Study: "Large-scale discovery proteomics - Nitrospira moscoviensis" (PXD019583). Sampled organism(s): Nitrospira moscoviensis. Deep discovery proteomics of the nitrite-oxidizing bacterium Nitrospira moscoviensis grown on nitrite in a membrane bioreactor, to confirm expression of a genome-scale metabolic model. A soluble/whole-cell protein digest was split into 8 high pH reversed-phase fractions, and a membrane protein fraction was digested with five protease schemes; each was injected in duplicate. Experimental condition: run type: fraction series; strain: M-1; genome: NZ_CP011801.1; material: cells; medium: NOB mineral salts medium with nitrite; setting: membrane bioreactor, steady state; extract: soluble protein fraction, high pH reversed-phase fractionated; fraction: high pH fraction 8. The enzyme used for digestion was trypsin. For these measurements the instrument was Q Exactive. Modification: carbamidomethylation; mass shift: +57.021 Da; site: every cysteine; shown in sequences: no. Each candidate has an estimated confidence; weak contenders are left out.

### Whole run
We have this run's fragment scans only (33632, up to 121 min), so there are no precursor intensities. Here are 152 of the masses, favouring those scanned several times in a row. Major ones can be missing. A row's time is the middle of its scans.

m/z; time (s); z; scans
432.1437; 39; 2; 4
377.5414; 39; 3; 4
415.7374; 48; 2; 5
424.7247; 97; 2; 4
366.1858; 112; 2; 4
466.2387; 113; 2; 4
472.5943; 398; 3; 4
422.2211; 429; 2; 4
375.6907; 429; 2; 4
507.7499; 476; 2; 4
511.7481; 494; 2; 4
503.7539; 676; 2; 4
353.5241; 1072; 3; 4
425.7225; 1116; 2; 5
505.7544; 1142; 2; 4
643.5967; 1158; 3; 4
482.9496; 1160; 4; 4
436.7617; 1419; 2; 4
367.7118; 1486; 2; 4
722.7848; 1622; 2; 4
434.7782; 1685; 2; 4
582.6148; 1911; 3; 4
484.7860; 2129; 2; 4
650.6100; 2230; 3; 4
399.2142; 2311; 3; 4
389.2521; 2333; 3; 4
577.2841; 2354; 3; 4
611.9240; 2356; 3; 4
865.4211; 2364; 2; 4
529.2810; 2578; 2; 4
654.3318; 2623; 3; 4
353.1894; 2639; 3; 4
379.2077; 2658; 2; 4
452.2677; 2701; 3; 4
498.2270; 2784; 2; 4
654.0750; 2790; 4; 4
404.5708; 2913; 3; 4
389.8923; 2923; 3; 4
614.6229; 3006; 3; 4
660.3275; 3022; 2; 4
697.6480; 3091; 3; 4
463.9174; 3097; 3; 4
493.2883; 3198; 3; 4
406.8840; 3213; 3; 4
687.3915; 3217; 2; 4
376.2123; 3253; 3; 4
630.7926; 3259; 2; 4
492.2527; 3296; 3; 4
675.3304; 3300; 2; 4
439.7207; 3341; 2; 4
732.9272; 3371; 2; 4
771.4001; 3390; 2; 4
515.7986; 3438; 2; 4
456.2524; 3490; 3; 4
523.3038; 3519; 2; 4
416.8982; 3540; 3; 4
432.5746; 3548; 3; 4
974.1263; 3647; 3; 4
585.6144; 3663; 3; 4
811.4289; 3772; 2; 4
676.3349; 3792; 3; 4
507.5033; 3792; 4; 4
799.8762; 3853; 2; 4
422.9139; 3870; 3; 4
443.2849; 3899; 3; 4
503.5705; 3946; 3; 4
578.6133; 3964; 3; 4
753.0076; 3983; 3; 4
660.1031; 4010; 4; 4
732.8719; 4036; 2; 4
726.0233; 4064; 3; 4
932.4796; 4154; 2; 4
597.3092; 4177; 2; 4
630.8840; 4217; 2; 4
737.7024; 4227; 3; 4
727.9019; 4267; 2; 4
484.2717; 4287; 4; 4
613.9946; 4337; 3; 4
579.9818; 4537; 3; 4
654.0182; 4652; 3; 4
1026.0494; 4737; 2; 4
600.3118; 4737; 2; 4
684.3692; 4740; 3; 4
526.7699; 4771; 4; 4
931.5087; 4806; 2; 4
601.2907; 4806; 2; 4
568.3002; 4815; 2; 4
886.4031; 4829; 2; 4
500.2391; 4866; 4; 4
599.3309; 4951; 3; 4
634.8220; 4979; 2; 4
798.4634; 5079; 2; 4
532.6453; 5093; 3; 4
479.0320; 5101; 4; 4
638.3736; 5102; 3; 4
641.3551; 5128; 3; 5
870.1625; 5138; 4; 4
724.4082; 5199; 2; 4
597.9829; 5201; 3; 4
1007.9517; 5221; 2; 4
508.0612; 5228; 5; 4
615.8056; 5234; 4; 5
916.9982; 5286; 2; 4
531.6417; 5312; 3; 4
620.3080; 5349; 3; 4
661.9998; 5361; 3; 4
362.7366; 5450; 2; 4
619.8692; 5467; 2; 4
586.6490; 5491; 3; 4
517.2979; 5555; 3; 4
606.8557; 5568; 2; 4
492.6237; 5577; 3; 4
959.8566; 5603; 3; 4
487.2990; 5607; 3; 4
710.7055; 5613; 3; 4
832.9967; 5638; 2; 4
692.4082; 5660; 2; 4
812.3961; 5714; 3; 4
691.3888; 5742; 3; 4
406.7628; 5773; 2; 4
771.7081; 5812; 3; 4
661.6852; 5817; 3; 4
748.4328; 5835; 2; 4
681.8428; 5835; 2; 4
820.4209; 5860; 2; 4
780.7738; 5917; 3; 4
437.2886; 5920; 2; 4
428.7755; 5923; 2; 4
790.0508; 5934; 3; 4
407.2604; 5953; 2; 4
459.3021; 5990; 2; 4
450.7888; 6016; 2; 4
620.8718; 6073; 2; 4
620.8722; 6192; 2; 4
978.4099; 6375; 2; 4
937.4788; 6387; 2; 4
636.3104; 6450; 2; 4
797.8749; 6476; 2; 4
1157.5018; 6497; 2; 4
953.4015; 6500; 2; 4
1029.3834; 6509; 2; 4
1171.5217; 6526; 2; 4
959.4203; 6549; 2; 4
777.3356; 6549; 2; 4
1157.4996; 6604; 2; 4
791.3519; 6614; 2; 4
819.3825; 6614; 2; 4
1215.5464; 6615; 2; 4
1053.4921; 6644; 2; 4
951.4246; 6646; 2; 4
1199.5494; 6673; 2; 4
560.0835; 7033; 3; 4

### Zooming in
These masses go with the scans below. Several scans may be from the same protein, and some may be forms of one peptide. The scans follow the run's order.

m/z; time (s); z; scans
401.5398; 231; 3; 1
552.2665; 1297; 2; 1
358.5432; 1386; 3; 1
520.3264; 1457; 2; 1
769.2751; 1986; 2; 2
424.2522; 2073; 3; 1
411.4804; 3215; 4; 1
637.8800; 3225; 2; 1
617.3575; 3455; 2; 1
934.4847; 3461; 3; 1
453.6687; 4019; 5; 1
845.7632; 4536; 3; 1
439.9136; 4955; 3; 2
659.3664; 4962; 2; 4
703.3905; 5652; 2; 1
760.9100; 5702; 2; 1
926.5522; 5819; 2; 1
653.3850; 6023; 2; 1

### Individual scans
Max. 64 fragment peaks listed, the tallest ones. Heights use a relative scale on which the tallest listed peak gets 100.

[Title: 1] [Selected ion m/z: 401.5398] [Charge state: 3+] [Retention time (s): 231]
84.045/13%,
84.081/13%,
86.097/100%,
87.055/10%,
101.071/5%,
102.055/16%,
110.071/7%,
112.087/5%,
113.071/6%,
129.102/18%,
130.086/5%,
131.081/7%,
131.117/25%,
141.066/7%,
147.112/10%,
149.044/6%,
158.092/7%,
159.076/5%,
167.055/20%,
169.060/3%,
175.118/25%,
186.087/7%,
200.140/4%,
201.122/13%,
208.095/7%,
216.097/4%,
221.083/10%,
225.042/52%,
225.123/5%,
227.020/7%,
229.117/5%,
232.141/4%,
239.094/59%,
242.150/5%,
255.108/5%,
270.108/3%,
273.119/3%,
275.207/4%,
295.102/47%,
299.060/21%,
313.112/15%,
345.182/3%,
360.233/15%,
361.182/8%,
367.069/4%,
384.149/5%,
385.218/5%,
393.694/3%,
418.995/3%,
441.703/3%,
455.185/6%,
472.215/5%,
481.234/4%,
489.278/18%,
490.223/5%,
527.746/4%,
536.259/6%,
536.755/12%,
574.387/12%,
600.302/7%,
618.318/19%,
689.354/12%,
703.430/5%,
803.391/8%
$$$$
Peak labels:
| m/z | ion |
|---|---|
| 147.11 | y1 |
| 360.23 | y3 |
| 489.28 | y4 |
| 618.32 | y5 |
| 689.35 | y6 |
| 345.18 | y6^2 |
| 803.39 | y7 |
| 481.23 | y9^2 |
| 242.15 | b2 |
| 129.10 | y1-H2O |
| 130.09 | y1-NH3 |
| 600.30 | y5-H2O |
| 393.69 | y7-NH3^2 |
| 536.26 | y10-H2O^2 |
| 536.76 | y10-NH3^2 |
| 225.12 | b2-NH3 |
| 255.11 | internal GTN-H2O |
| 273.12 | internal GTN |
| 472.22 | internal EEGR |
| 84.05 | imm E-H2O |
| 84.08 | imm K-NH3 |
| 86.10 | imm L/I |
| 87.06 | imm N |
| 101.07 | imm Q |
| 102.06 | imm E |
| 112.09 | imm R-NH3 |
Candidates, best first:
1. LQGTNAEEGRK, probability 99%

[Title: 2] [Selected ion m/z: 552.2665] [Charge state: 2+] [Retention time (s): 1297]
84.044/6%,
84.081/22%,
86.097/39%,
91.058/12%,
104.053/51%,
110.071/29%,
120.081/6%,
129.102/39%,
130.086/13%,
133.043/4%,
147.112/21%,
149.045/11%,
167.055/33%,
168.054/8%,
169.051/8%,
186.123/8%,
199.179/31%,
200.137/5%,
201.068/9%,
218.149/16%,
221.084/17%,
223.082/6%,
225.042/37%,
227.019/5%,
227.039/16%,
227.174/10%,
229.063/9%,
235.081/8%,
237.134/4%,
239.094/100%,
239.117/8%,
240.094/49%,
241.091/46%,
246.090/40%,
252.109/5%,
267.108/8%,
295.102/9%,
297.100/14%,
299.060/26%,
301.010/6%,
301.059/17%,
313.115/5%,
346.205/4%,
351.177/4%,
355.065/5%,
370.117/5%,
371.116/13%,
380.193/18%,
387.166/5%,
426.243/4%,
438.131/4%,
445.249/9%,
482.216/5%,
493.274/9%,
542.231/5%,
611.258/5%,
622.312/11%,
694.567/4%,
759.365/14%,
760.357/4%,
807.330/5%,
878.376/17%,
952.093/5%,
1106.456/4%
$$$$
Peak labels:
| m/z | ion |
|---|---|
| 147.11 | y1 |
| 218.15 | y2 |
| 346.21 | y3 |
| 493.27 | y4 |
| 622.31 | y5 |
| 380.19 | y6^2 |
| 246.09 | b2 |
| 482.22 | b4 |
| 611.26 | b5 |
| 129.10 | y1-H2O |
| 130.09 | y1-NH3 |
| 200.14 | y2-H2O |
| 229.06 | b2-NH3 |
| 351.18 | internal NVH |
| 542.23 | internal HEFQ |
| 84.04 | imm E-H2O |
| 84.08 | imm K-NH3 |
| 104.05 | imm M |
| 110.07 | imm H |
| 120.08 | imm F |
Candidates, best first:
1. MNVHEFQAK, probability 99%

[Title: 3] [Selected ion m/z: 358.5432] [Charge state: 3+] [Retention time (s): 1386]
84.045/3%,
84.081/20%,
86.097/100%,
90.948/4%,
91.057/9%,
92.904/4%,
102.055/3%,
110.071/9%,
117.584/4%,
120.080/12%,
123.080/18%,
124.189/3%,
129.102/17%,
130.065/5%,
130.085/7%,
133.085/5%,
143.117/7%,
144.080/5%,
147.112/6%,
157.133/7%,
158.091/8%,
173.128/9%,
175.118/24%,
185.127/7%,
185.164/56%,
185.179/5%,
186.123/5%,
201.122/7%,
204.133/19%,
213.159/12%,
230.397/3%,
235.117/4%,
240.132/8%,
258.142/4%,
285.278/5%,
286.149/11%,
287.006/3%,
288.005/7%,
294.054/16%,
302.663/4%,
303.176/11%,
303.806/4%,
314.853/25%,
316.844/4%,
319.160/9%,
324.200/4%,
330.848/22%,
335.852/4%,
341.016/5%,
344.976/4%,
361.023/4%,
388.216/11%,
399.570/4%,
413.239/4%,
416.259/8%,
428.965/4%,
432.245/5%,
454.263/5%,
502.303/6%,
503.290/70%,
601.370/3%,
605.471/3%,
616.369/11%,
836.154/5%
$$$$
Peak labels:
| m/z | ion |
|---|---|
| 147.11 | y1 |
| 204.13 | y2 |
| 319.16 | y3 |
| 432.25 | y4 |
| 503.29 | y5 |
| 258.14 | b2 |
| 129.10 | y1-H2O |
| 130.09 | y1-NH3 |
| 186.12 | y2-H2O |
| 240.13 | b2-H2O |
| 454.26 | b4-H2O |
| 102.06 | a1 |
| 84.05 | imm E-H2O |
| 84.08 | imm K-NH3 |
| 86.10 | imm L/I |
Candidates, best first:
1. EKTLVALDGK, probability 99%

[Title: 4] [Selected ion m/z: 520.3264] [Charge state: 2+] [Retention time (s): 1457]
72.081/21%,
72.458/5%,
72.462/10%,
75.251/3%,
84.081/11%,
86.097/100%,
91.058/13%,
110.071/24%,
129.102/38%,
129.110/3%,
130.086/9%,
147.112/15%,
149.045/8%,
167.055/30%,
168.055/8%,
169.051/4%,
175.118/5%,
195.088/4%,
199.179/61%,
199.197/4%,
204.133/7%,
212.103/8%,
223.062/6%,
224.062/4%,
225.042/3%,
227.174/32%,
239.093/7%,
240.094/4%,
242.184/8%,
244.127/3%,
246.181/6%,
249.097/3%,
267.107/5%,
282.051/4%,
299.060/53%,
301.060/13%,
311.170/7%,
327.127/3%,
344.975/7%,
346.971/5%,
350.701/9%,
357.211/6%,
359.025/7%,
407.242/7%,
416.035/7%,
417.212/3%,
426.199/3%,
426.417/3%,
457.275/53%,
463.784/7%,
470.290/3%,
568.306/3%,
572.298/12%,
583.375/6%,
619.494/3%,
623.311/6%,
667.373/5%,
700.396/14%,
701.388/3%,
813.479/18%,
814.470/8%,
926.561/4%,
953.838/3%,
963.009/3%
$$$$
Peak labels:
| m/z | ion |
|---|---|
| 147.11 | y1 |
| 246.18 | y2 |
| 457.28 | y4 |
| 572.30 | y5 |
| 700.40 | y6 |
| 350.70 | y6^2 |
| 813.48 | y7 |
| 407.24 | y7^2 |
| 926.56 | y8 |
| 463.78 | y8^2 |
| 227.17 | b2 |
| 583.38 | b5 |
| 129.10 | y1-H2O |
| 130.09 | y1-NH3 |
| 199.18 | a2 |
| 212.10 | internal PN |
| 242.18 | internal LK |
| 244.13 | internal KD |
| 311.17 | internal PNV |
| 327.13 | internal DPN |
| 357.21 | internal LKD |
| 426.20 | internal DPNV |
| 72.08 | imm V |
| 84.08 | imm K-NH3 |
| 86.10 | imm L/I |
Candidates, best first:
1. ILLKDPNVK, probability 99%

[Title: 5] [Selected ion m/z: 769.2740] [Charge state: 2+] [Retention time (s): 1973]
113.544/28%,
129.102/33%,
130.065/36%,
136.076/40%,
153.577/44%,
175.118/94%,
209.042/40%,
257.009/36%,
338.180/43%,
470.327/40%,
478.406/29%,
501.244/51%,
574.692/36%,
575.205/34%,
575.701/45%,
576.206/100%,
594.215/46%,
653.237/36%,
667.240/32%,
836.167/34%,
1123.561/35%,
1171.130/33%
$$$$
Peak labels: -
Candidates, best first: none found

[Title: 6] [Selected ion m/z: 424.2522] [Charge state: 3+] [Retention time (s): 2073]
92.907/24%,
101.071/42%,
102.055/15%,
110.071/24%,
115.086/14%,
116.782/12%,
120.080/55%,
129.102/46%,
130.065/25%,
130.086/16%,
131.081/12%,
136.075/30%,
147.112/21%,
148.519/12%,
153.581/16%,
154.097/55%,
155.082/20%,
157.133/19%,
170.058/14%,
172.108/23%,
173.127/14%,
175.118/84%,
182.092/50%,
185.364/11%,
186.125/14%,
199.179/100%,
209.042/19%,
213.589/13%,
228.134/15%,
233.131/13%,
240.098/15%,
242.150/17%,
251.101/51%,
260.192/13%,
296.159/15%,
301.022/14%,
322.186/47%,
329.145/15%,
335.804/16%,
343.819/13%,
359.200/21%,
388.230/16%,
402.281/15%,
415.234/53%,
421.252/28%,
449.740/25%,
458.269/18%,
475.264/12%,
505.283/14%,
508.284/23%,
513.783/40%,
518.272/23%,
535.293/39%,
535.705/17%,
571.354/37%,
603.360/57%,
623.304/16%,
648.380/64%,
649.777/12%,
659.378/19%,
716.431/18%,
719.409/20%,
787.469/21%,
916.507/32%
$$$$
Peak labels:
| m/z | ion |
|---|---|
| 147.11 | y1 |
| 402.28 | y3 |
| 603.36 | y5 |
| 716.43 | y6 |
| 787.47 | y7 |
| 916.51 | y8 |
| 129.10 | y1-H2O |
| 130.09 | y1-NH3 |
| 513.78 | y9-H2O^2 |
| 199.18 | a2 |
| 101.07 | imm Q |
| 102.06 | imm E |
Candidates, best first:
1. IIQEALSNVRK, probability 99%

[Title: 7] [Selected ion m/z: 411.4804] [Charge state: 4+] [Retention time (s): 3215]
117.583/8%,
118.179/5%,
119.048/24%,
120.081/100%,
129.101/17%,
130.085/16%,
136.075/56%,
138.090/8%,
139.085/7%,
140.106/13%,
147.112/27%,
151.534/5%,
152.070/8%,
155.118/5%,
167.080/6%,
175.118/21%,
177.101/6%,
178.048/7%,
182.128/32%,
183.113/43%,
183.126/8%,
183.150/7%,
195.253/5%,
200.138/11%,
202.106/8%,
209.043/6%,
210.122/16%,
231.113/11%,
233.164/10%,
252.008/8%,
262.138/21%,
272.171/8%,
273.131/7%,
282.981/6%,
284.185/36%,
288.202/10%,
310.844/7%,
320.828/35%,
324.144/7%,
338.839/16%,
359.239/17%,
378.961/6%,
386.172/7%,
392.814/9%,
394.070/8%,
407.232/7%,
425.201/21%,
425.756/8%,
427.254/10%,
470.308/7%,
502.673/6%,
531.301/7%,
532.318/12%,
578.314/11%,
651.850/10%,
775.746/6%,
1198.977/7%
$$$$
Peak labels:
| m/z | ion |
|---|---|
| 147.11 | y1 |
| 262.14 | y2 |
| 425.20 | y3 |
| 578.31 | y9^2 |
| 651.85 | y10^2 |
| 129.10 | y1-H2O |
| 130.09 | y1-NH3 |
| 210.12 | b2-H2O |
| 427.25 | b7-H2O^2 |
| 532.32 | b9-H2O^2 |
| 200.14 | a2 |
| 531.30 | internal FNLR |
| 120.08 | imm F |
| 136.08 | imm Y |
Candidates, best first:
1. QVIFNLRPLHYDK, probability 90%

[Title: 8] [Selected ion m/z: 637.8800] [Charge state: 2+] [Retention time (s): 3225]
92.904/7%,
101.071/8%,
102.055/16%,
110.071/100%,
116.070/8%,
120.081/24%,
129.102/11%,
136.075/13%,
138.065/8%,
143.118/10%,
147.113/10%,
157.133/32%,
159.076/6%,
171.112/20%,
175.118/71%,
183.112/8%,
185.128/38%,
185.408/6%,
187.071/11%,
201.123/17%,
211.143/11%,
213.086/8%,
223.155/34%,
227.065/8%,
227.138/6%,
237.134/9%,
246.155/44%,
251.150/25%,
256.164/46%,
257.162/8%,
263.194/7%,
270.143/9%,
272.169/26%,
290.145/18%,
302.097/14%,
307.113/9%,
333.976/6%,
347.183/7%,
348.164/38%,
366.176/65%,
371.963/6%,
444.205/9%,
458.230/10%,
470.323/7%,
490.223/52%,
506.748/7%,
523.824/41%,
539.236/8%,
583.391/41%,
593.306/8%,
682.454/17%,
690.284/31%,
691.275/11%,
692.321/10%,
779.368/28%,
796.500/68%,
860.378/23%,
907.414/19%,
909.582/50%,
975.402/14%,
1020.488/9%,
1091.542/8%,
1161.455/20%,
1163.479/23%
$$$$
Peak labels:
| m/z | ion |
|---|---|
| 175.12 | y1 |
| 583.39 | y5 |
| 682.45 | y6 |
| 796.50 | y7 |
| 909.58 | y8 |
| 523.82 | y9^2 |
| 366.18 | b3 |
| 593.31 | b5 |
| 257.16 | y2-NH3 |
| 348.16 | b3-H2O |
| 102.06 | a1 |
| 201.12 | a2 |
| 211.14 | internal PL |
| 223.16 | internal HI-CO |
| 237.13 | internal VH |
| 251.15 | internal HI |
| 110.07 | imm H |
Candidates, best first:
1. EVHINVPLVVR, probability 99%

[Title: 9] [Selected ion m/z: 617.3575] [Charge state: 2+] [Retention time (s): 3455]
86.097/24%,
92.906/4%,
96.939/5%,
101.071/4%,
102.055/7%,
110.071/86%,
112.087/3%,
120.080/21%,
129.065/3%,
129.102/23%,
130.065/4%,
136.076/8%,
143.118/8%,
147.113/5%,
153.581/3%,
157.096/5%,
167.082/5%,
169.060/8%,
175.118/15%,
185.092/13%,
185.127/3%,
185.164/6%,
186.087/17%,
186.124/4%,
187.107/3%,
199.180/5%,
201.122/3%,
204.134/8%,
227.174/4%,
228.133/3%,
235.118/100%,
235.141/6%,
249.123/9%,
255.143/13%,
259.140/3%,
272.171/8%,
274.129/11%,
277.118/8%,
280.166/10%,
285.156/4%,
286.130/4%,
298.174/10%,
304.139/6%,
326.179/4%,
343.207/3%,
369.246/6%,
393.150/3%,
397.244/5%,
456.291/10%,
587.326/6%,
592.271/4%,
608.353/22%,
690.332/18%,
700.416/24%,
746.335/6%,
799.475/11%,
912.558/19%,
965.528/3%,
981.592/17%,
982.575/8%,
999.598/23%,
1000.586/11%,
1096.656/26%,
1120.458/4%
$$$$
Peak labels:
| m/z | ion |
|---|---|
| 175.12 | y1 |
| 272.17 | y2 |
| 343.21 | y3 |
| 456.29 | y4 |
| 587.33 | y5 |
| 700.42 | y6 |
| 999.60 | y9 |
| 1096.66 | y10 |
| 235.12 | b2 |
| 255.14 | y2-NH3 |
| 326.18 | y3-NH3 |
| 981.59 | y9-H2O |
| 982.58 | y9-NH3 |
| 304.14 | b3-H2O |
| 608.35 | parent-H2O^2 |
| 157.10 | internal PS-CO |
| 167.08 | internal PS-H2O |
| 185.09 | internal PS |
| 185.13 | internal LA |
| 201.12 | internal SL |
| 280.17 | internal PSL-H2O |
| 298.17 | internal PSL |
| 397.24 | internal PSLV |
| 86.10 | imm L/I |
| 110.07 | imm H |
| 112.09 | imm R-NH3 |
Candidates, best first:
1. HPSLVLMLAPR, probability 99%

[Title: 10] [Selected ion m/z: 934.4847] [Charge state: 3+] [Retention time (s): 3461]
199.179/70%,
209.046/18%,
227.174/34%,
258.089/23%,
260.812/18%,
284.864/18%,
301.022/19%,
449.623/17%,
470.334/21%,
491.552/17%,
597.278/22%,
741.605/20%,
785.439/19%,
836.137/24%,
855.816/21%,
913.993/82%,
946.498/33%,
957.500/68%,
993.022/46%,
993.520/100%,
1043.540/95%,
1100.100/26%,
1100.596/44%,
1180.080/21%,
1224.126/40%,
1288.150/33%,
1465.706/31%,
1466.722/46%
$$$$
Peak labels:
| m/z | ion |
|---|---|
| 913.99 | y18^2 |
| 957.50 | y19^2 |
| 993.02 | y20^2 |
| 1043.54 | y21^2 |
| 1100.10 | y22^2 |
| 1180.08 | y23^2 |
| 1288.15 | y25^2 |
| 227.17 | b2 |
| 199.18 | a2 |
| 993.52 | y20^2+i |
| 1100.60 | y22^2+i |
Candidates, best first:
1. LIESCLTASPLCAAGPVRPVPHSAAAR, probability 60%
2. something else, probability 40%

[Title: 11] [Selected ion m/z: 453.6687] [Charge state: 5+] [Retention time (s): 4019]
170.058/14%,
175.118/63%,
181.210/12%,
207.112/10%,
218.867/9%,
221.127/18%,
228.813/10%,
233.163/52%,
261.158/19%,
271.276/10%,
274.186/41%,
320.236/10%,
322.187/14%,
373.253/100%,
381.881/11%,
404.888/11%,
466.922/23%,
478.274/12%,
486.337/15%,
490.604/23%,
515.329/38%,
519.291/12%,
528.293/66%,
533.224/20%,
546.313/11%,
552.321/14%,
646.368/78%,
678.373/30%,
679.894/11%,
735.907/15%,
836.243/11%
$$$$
Peak labels:
| m/z | ion |
|---|---|
| 175.12 | y1 |
| 274.19 | y2 |
| 373.25 | y3 |
| 486.34 | y4 |
| 322.19 | b3 |
| 478.27 | b5 |
| 678.37 | b13^2 |
| 528.29 | b15^3 |
Candidates, best first:
1. IAHGVIEAAKEVHINVPLVVR, probability 90%

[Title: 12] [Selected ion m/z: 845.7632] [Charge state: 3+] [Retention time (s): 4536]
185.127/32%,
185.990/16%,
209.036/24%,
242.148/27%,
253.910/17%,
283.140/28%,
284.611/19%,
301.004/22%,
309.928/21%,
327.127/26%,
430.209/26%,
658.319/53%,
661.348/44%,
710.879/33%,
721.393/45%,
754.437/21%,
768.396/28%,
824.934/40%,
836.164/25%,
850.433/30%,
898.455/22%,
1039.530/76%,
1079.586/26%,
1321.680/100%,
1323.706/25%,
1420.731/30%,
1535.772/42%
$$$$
Peak labels:
| m/z | ion |
|---|---|
| 721.39 | y7 |
| 850.43 | y8 |
| 1079.59 | y10 |
| 1321.68 | y14 |
| 661.35 | y14^2 |
| 1420.73 | y15 |
| 710.88 | y15^2 |
| 1535.77 | y16 |
| 768.40 | y16^2 |
| 824.93 | y17^2 |
| 898.46 | y18^2 |
| 1039.53 | y21^2 |
| 185.13 | b2 |
| 242.15 | b3 |
| 283.14 | internal PAN |
| 430.21 | internal PANF |
| 658.32 | internal PANFLD |
Candidates, best first:
1. LAGSEPANFLDVGGGATKETVAAGFR, probability 90%

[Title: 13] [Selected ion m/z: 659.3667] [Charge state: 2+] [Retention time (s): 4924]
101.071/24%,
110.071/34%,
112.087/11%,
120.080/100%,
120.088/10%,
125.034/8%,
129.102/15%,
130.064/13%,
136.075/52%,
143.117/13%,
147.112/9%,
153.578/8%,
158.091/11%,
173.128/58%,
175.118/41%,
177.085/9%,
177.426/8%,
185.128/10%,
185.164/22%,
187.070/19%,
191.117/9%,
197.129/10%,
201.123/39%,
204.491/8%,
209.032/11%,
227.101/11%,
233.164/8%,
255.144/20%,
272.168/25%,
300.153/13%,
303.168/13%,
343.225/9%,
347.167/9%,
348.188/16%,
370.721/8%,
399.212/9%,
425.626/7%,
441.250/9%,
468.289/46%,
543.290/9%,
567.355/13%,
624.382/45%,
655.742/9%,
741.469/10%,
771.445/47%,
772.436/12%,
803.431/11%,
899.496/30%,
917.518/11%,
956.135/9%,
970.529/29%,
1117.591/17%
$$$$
Peak labels:
| m/z | ion |
|---|---|
| 175.12 | y1 |
| 272.17 | y2 |
| 468.29 | y4 |
| 567.36 | y5 |
| 624.38 | y6 |
| 771.45 | y7 |
| 899.50 | y8 |
| 970.53 | y9 |
| 1117.59 | y10 |
| 201.12 | b2 |
| 348.19 | b3 |
| 158.09 | y1-NH3 |
| 255.14 | y2-NH3 |
| 173.13 | a2 |
| 197.13 | internal VP |
| 347.17 | internal FAQ |
| 101.07 | imm Q |
| 112.09 | imm R-NH3 |
| 120.08 | imm F |
Candidates, best first:
1. SLFAQFGVPVPR, probability 99%

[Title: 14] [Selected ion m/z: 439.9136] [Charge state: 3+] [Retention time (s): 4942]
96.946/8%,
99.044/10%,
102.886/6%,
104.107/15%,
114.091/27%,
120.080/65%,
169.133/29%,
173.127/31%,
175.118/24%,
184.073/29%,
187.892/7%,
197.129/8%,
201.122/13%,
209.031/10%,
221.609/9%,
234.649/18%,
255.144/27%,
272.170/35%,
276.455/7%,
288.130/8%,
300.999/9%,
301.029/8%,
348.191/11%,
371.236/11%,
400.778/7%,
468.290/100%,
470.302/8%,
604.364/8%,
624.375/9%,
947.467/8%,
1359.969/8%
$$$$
The same neutral mass as scan 13, in a different charge state and at about the same time. The peaks in common include that scan's b2, b3, y1, y2, y4 and y6.
Peak labels:
| m/z | ion |
|---|---|
| 175.12 | y1 |
| 272.17 | y2 |
| 371.24 | y3 |
| 468.29 | y4 |
| 234.65 | y4^2 |
| 624.38 | y6 |
| 201.12 | b2 |
| 348.19 | b3 |
| 255.14 | y2-NH3 |
| 173.13 | a2 |
| 169.13 | internal VP-CO |
| 197.13 | internal VP |
| 120.08 | imm F |
Candidates, best first:
1. SLFAQFGVPVPR, probability 99%

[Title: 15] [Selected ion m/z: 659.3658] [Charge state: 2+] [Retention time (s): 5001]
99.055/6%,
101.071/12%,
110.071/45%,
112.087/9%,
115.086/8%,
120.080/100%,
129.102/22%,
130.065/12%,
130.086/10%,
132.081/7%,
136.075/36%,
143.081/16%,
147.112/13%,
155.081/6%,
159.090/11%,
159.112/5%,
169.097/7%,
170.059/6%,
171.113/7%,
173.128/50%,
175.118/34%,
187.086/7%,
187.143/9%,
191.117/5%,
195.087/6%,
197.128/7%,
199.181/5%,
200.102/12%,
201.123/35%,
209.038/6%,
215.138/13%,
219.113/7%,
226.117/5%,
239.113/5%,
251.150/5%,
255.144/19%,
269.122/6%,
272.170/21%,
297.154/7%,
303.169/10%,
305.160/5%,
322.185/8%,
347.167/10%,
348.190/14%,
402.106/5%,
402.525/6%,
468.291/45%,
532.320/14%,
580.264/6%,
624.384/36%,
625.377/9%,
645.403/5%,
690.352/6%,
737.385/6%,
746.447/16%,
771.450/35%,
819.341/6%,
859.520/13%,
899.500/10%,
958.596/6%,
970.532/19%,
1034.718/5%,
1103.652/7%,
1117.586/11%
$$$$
The same precursor as scan 13. The peaks in common include scan 13's b3, y1, y2, y4, y6, y7, y8 and y9.
Peak labels:
| m/z | ion |
|---|---|
| 175.12 | y1 |
| 272.17 | y2 |
| 468.29 | y4 |
| 624.38 | y6 |
| 771.45 | y7 |
| 899.50 | y8 |
| 970.53 | y9 |
| 201.12 | b2 |
| 348.19 | b3 |
| 255.14 | y2-NH3 |
| 173.13 | a2 |
| 191.12 | internal FA-CO |
| 197.13 | internal VP |
| 200.10 | internal AQ |
| 219.11 | internal FA |
| 347.17 | internal FAQ |
| 101.07 | imm Q |
| 112.09 | imm R-NH3 |
| 120.08 | imm F |
Candidates, best first:
1. SLFAQFGVPVPR, probability 99%

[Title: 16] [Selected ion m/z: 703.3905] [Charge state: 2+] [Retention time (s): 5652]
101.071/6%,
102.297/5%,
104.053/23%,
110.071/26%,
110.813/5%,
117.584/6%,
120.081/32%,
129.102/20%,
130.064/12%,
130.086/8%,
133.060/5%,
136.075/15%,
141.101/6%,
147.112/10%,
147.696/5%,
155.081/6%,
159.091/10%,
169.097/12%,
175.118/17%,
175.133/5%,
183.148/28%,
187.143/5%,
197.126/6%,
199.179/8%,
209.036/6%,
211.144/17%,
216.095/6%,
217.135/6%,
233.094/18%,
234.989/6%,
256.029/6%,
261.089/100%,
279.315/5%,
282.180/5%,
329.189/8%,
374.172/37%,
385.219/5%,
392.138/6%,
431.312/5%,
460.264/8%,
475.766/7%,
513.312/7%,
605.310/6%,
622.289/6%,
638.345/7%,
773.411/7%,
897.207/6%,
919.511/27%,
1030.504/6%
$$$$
Peak labels:
| m/z | ion |
|---|---|
| 147.11 | y1 |
| 638.35 | y5 |
| 919.51 | y8 |
| 460.26 | y8^2 |
| 261.09 | b2 |
| 374.17 | b3 |
| 129.10 | y1-H2O |
| 130.09 | y1-NH3 |
| 233.09 | a2 |
| 141.10 | internal PA-CO |
| 169.10 | internal PA |
| 183.15 | internal IP-CO |
| 211.14 | internal IP |
| 216.10 | internal TN |
| 282.18 | internal IPA |
| 104.05 | imm M |
| 136.08 | imm Y |
Candidates, best first:
1. MELIPALTNYLK, probability 90%

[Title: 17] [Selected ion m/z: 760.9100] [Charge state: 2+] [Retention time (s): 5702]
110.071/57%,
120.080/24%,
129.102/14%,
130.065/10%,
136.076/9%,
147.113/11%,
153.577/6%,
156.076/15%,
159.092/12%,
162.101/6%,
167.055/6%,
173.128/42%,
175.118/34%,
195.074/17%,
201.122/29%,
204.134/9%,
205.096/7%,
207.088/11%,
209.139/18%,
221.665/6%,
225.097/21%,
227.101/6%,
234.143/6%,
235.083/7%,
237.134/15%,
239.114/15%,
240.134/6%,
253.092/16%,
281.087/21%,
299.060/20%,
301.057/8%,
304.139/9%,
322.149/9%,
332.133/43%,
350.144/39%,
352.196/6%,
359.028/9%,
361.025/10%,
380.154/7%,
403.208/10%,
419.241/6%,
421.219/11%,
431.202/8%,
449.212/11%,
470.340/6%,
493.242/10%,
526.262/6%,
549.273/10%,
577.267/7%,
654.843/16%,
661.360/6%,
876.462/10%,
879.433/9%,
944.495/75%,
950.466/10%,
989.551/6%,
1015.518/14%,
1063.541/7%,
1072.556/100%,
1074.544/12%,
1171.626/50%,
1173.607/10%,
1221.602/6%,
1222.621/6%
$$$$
Peak labels:
| m/z | ion |
|---|---|
| 147.11 | y1 |
| 234.14 | y2 |
| 493.24 | y4 |
| 879.43 | y7 |
| 950.47 | y8 |
| 1063.54 | y9 |
| 1221.60 | y11 |
| 201.12 | b2 |
| 129.10 | y1-H2O |
| 173.13 | a2 |
Candidates, best first:
1. SIVGTLALCLMQSK, probability 90%

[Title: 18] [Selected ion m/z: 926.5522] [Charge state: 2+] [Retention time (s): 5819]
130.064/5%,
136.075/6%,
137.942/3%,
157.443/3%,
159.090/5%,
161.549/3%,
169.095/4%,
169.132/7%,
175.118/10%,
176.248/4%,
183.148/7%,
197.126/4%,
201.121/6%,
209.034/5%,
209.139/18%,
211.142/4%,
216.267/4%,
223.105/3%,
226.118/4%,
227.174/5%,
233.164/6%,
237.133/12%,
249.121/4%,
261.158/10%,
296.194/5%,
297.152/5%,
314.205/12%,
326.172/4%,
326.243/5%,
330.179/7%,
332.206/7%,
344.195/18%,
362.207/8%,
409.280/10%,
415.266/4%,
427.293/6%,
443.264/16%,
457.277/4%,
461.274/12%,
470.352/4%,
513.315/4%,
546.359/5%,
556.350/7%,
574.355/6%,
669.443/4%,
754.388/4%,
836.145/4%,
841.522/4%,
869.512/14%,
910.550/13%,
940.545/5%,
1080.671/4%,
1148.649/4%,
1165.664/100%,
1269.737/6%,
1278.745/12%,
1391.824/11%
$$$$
Peak labels:
| m/z | ion |
|---|---|
| 175.12 | y1 |
| 869.51 | y8 |
| 940.55 | y9 |
| 1165.66 | y12 |
| 1278.75 | y13 |
| 1391.82 | y14 |
| 261.16 | b2 |
| 362.21 | b3 |
| 461.27 | b4 |
| 574.36 | b5 |
| 841.52 | b8 |
| 1148.65 | y12-NH3 |
| 344.20 | b3-H2O |
| 443.26 | b4-H2O |
| 556.35 | b5-H2O |
| 669.44 | b6-H2O |
| 233.16 | a2 |
| 546.36 | a5 |
| 169.10 | internal AP |
| 183.15 | internal LP-CO |
| 201.12 | internal TV |
| 211.14 | internal LP |
| 226.12 | internal PGA |
| 227.17 | internal IL |
| 249.12 | internal FT |
| 296.19 | internal TVI-H2O |
| 297.15 | internal PGAA |
| 314.21 | internal TVI |
| 326.24 | internal VIL |
Candidates, best first:
1. LFTVILPGAAPTIVNGLR, probability 99%

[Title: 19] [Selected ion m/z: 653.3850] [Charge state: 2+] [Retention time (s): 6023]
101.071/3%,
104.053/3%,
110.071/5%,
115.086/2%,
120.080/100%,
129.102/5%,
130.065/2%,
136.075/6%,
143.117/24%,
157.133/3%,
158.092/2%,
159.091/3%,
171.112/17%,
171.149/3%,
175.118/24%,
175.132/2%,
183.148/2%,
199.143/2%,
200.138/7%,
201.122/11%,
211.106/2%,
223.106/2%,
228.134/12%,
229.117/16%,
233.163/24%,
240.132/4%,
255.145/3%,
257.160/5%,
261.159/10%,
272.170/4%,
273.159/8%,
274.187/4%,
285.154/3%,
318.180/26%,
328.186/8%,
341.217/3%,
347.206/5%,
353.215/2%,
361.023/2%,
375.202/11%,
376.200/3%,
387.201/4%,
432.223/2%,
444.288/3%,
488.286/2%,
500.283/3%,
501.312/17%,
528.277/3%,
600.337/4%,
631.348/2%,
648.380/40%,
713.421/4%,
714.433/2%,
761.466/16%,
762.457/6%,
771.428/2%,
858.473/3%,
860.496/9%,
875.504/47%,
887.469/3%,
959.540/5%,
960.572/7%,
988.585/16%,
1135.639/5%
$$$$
Peak labels:
| m/z | ion |
|---|---|
| 175.12 | y1 |
| 274.19 | y2 |
| 444.29 | y4 |
| 501.31 | y5 |
| 648.38 | y6 |
| 761.47 | y7 |
| 875.50 | y8 |
| 988.59 | y9 |
| 171.11 | b2 |
| 318.18 | b3 |
| 158.09 | y1-NH3 |
| 257.16 | y2-NH3 |
| 631.35 | y6-NH3 |
| 858.47 | y8-NH3 |
| 528.28 | b5-NH3 |
| 143.12 | a2 |
| 200.14 | internal IN-CO |
| 228.13 | internal IN |
| 233.16 | internal IF-CO |
| 261.16 | internal IF |
| 341.22 | internal INI |
| 375.20 | internal FIN |
| 432.22 | internal NIFG |
| 488.29 | internal IFIN |
| 120.08 | imm F |
Candidates, best first:
1. GIFINIFGGIVR, probability 99%

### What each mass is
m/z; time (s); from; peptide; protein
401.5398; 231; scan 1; LQGTNAEEGRK; sucC
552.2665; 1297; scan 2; MNVHEFQAK; sucC
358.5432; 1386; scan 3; EKTLVALDGK; sucC
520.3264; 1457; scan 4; ILLKDPNVK; sucC
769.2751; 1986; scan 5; not assigned; -
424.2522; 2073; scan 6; IIQEALSNVRK; Putative Histidine kinase with N-terminal NAD-binding region (A0A0K2G6J5)
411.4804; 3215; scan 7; QVIFNLRPLHYDK; Putative Histidine kinase with N-terminal NAD-binding region (A0A0K2G6J5)
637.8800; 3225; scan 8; EVHINVPLVVR; sucC
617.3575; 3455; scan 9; HPSLVLMLAPR; waaA
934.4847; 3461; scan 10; LIESCLTASPLCAAGPVRPVPHSAAAR (uncertain); waaA, if the peptide is right
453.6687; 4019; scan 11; IAHGVIEAAKEVHINVPLVVR; sucC
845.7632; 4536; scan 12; LAGSEPANFLDVGGGATKETVAAGFR; sucC
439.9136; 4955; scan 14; SLFAQFGVPVPR; sucC
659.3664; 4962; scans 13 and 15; SLFAQFGVPVPR; sucC
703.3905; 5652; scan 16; MELIPALTNYLK; Putative Histidine kinase with N-terminal NAD-binding region (A0A0K2G6J5)
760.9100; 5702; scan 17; SIVGTLALCLMQSK; waaA
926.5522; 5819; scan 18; LFTVILPGAAPTIVNGLR; nrtB
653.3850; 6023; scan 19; GIFINIFGGIVR; sucC

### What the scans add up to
- Scans 1, 2, 3, 4, 8, 11, 12, 13, 14, 15 and 19: 9 peptides of Succinate--CoA ligase [ADP-forming] subunit beta (sucC, A0A0K2G945). These scans cover residues 1-21, 209-218, 281-327 and 331-362 of its 392 residues.
- Scans 6, 7 and 16: 3 peptides of Putative Histidine kinase with N-terminal NAD-binding region (NITMOv2_0123, A0A0K2G6J5). These scans cover residues 214-238 and 270-280 of its 369 residues.
- Scans 9 and 17: 2 peptides of 3-deoxy-D-manno-octulosonic acid transferase (waaA, A0A0K2GG61). These scans cover residues 197-210 and 284-294 of its 467 residues. Scan 10 may belong here too.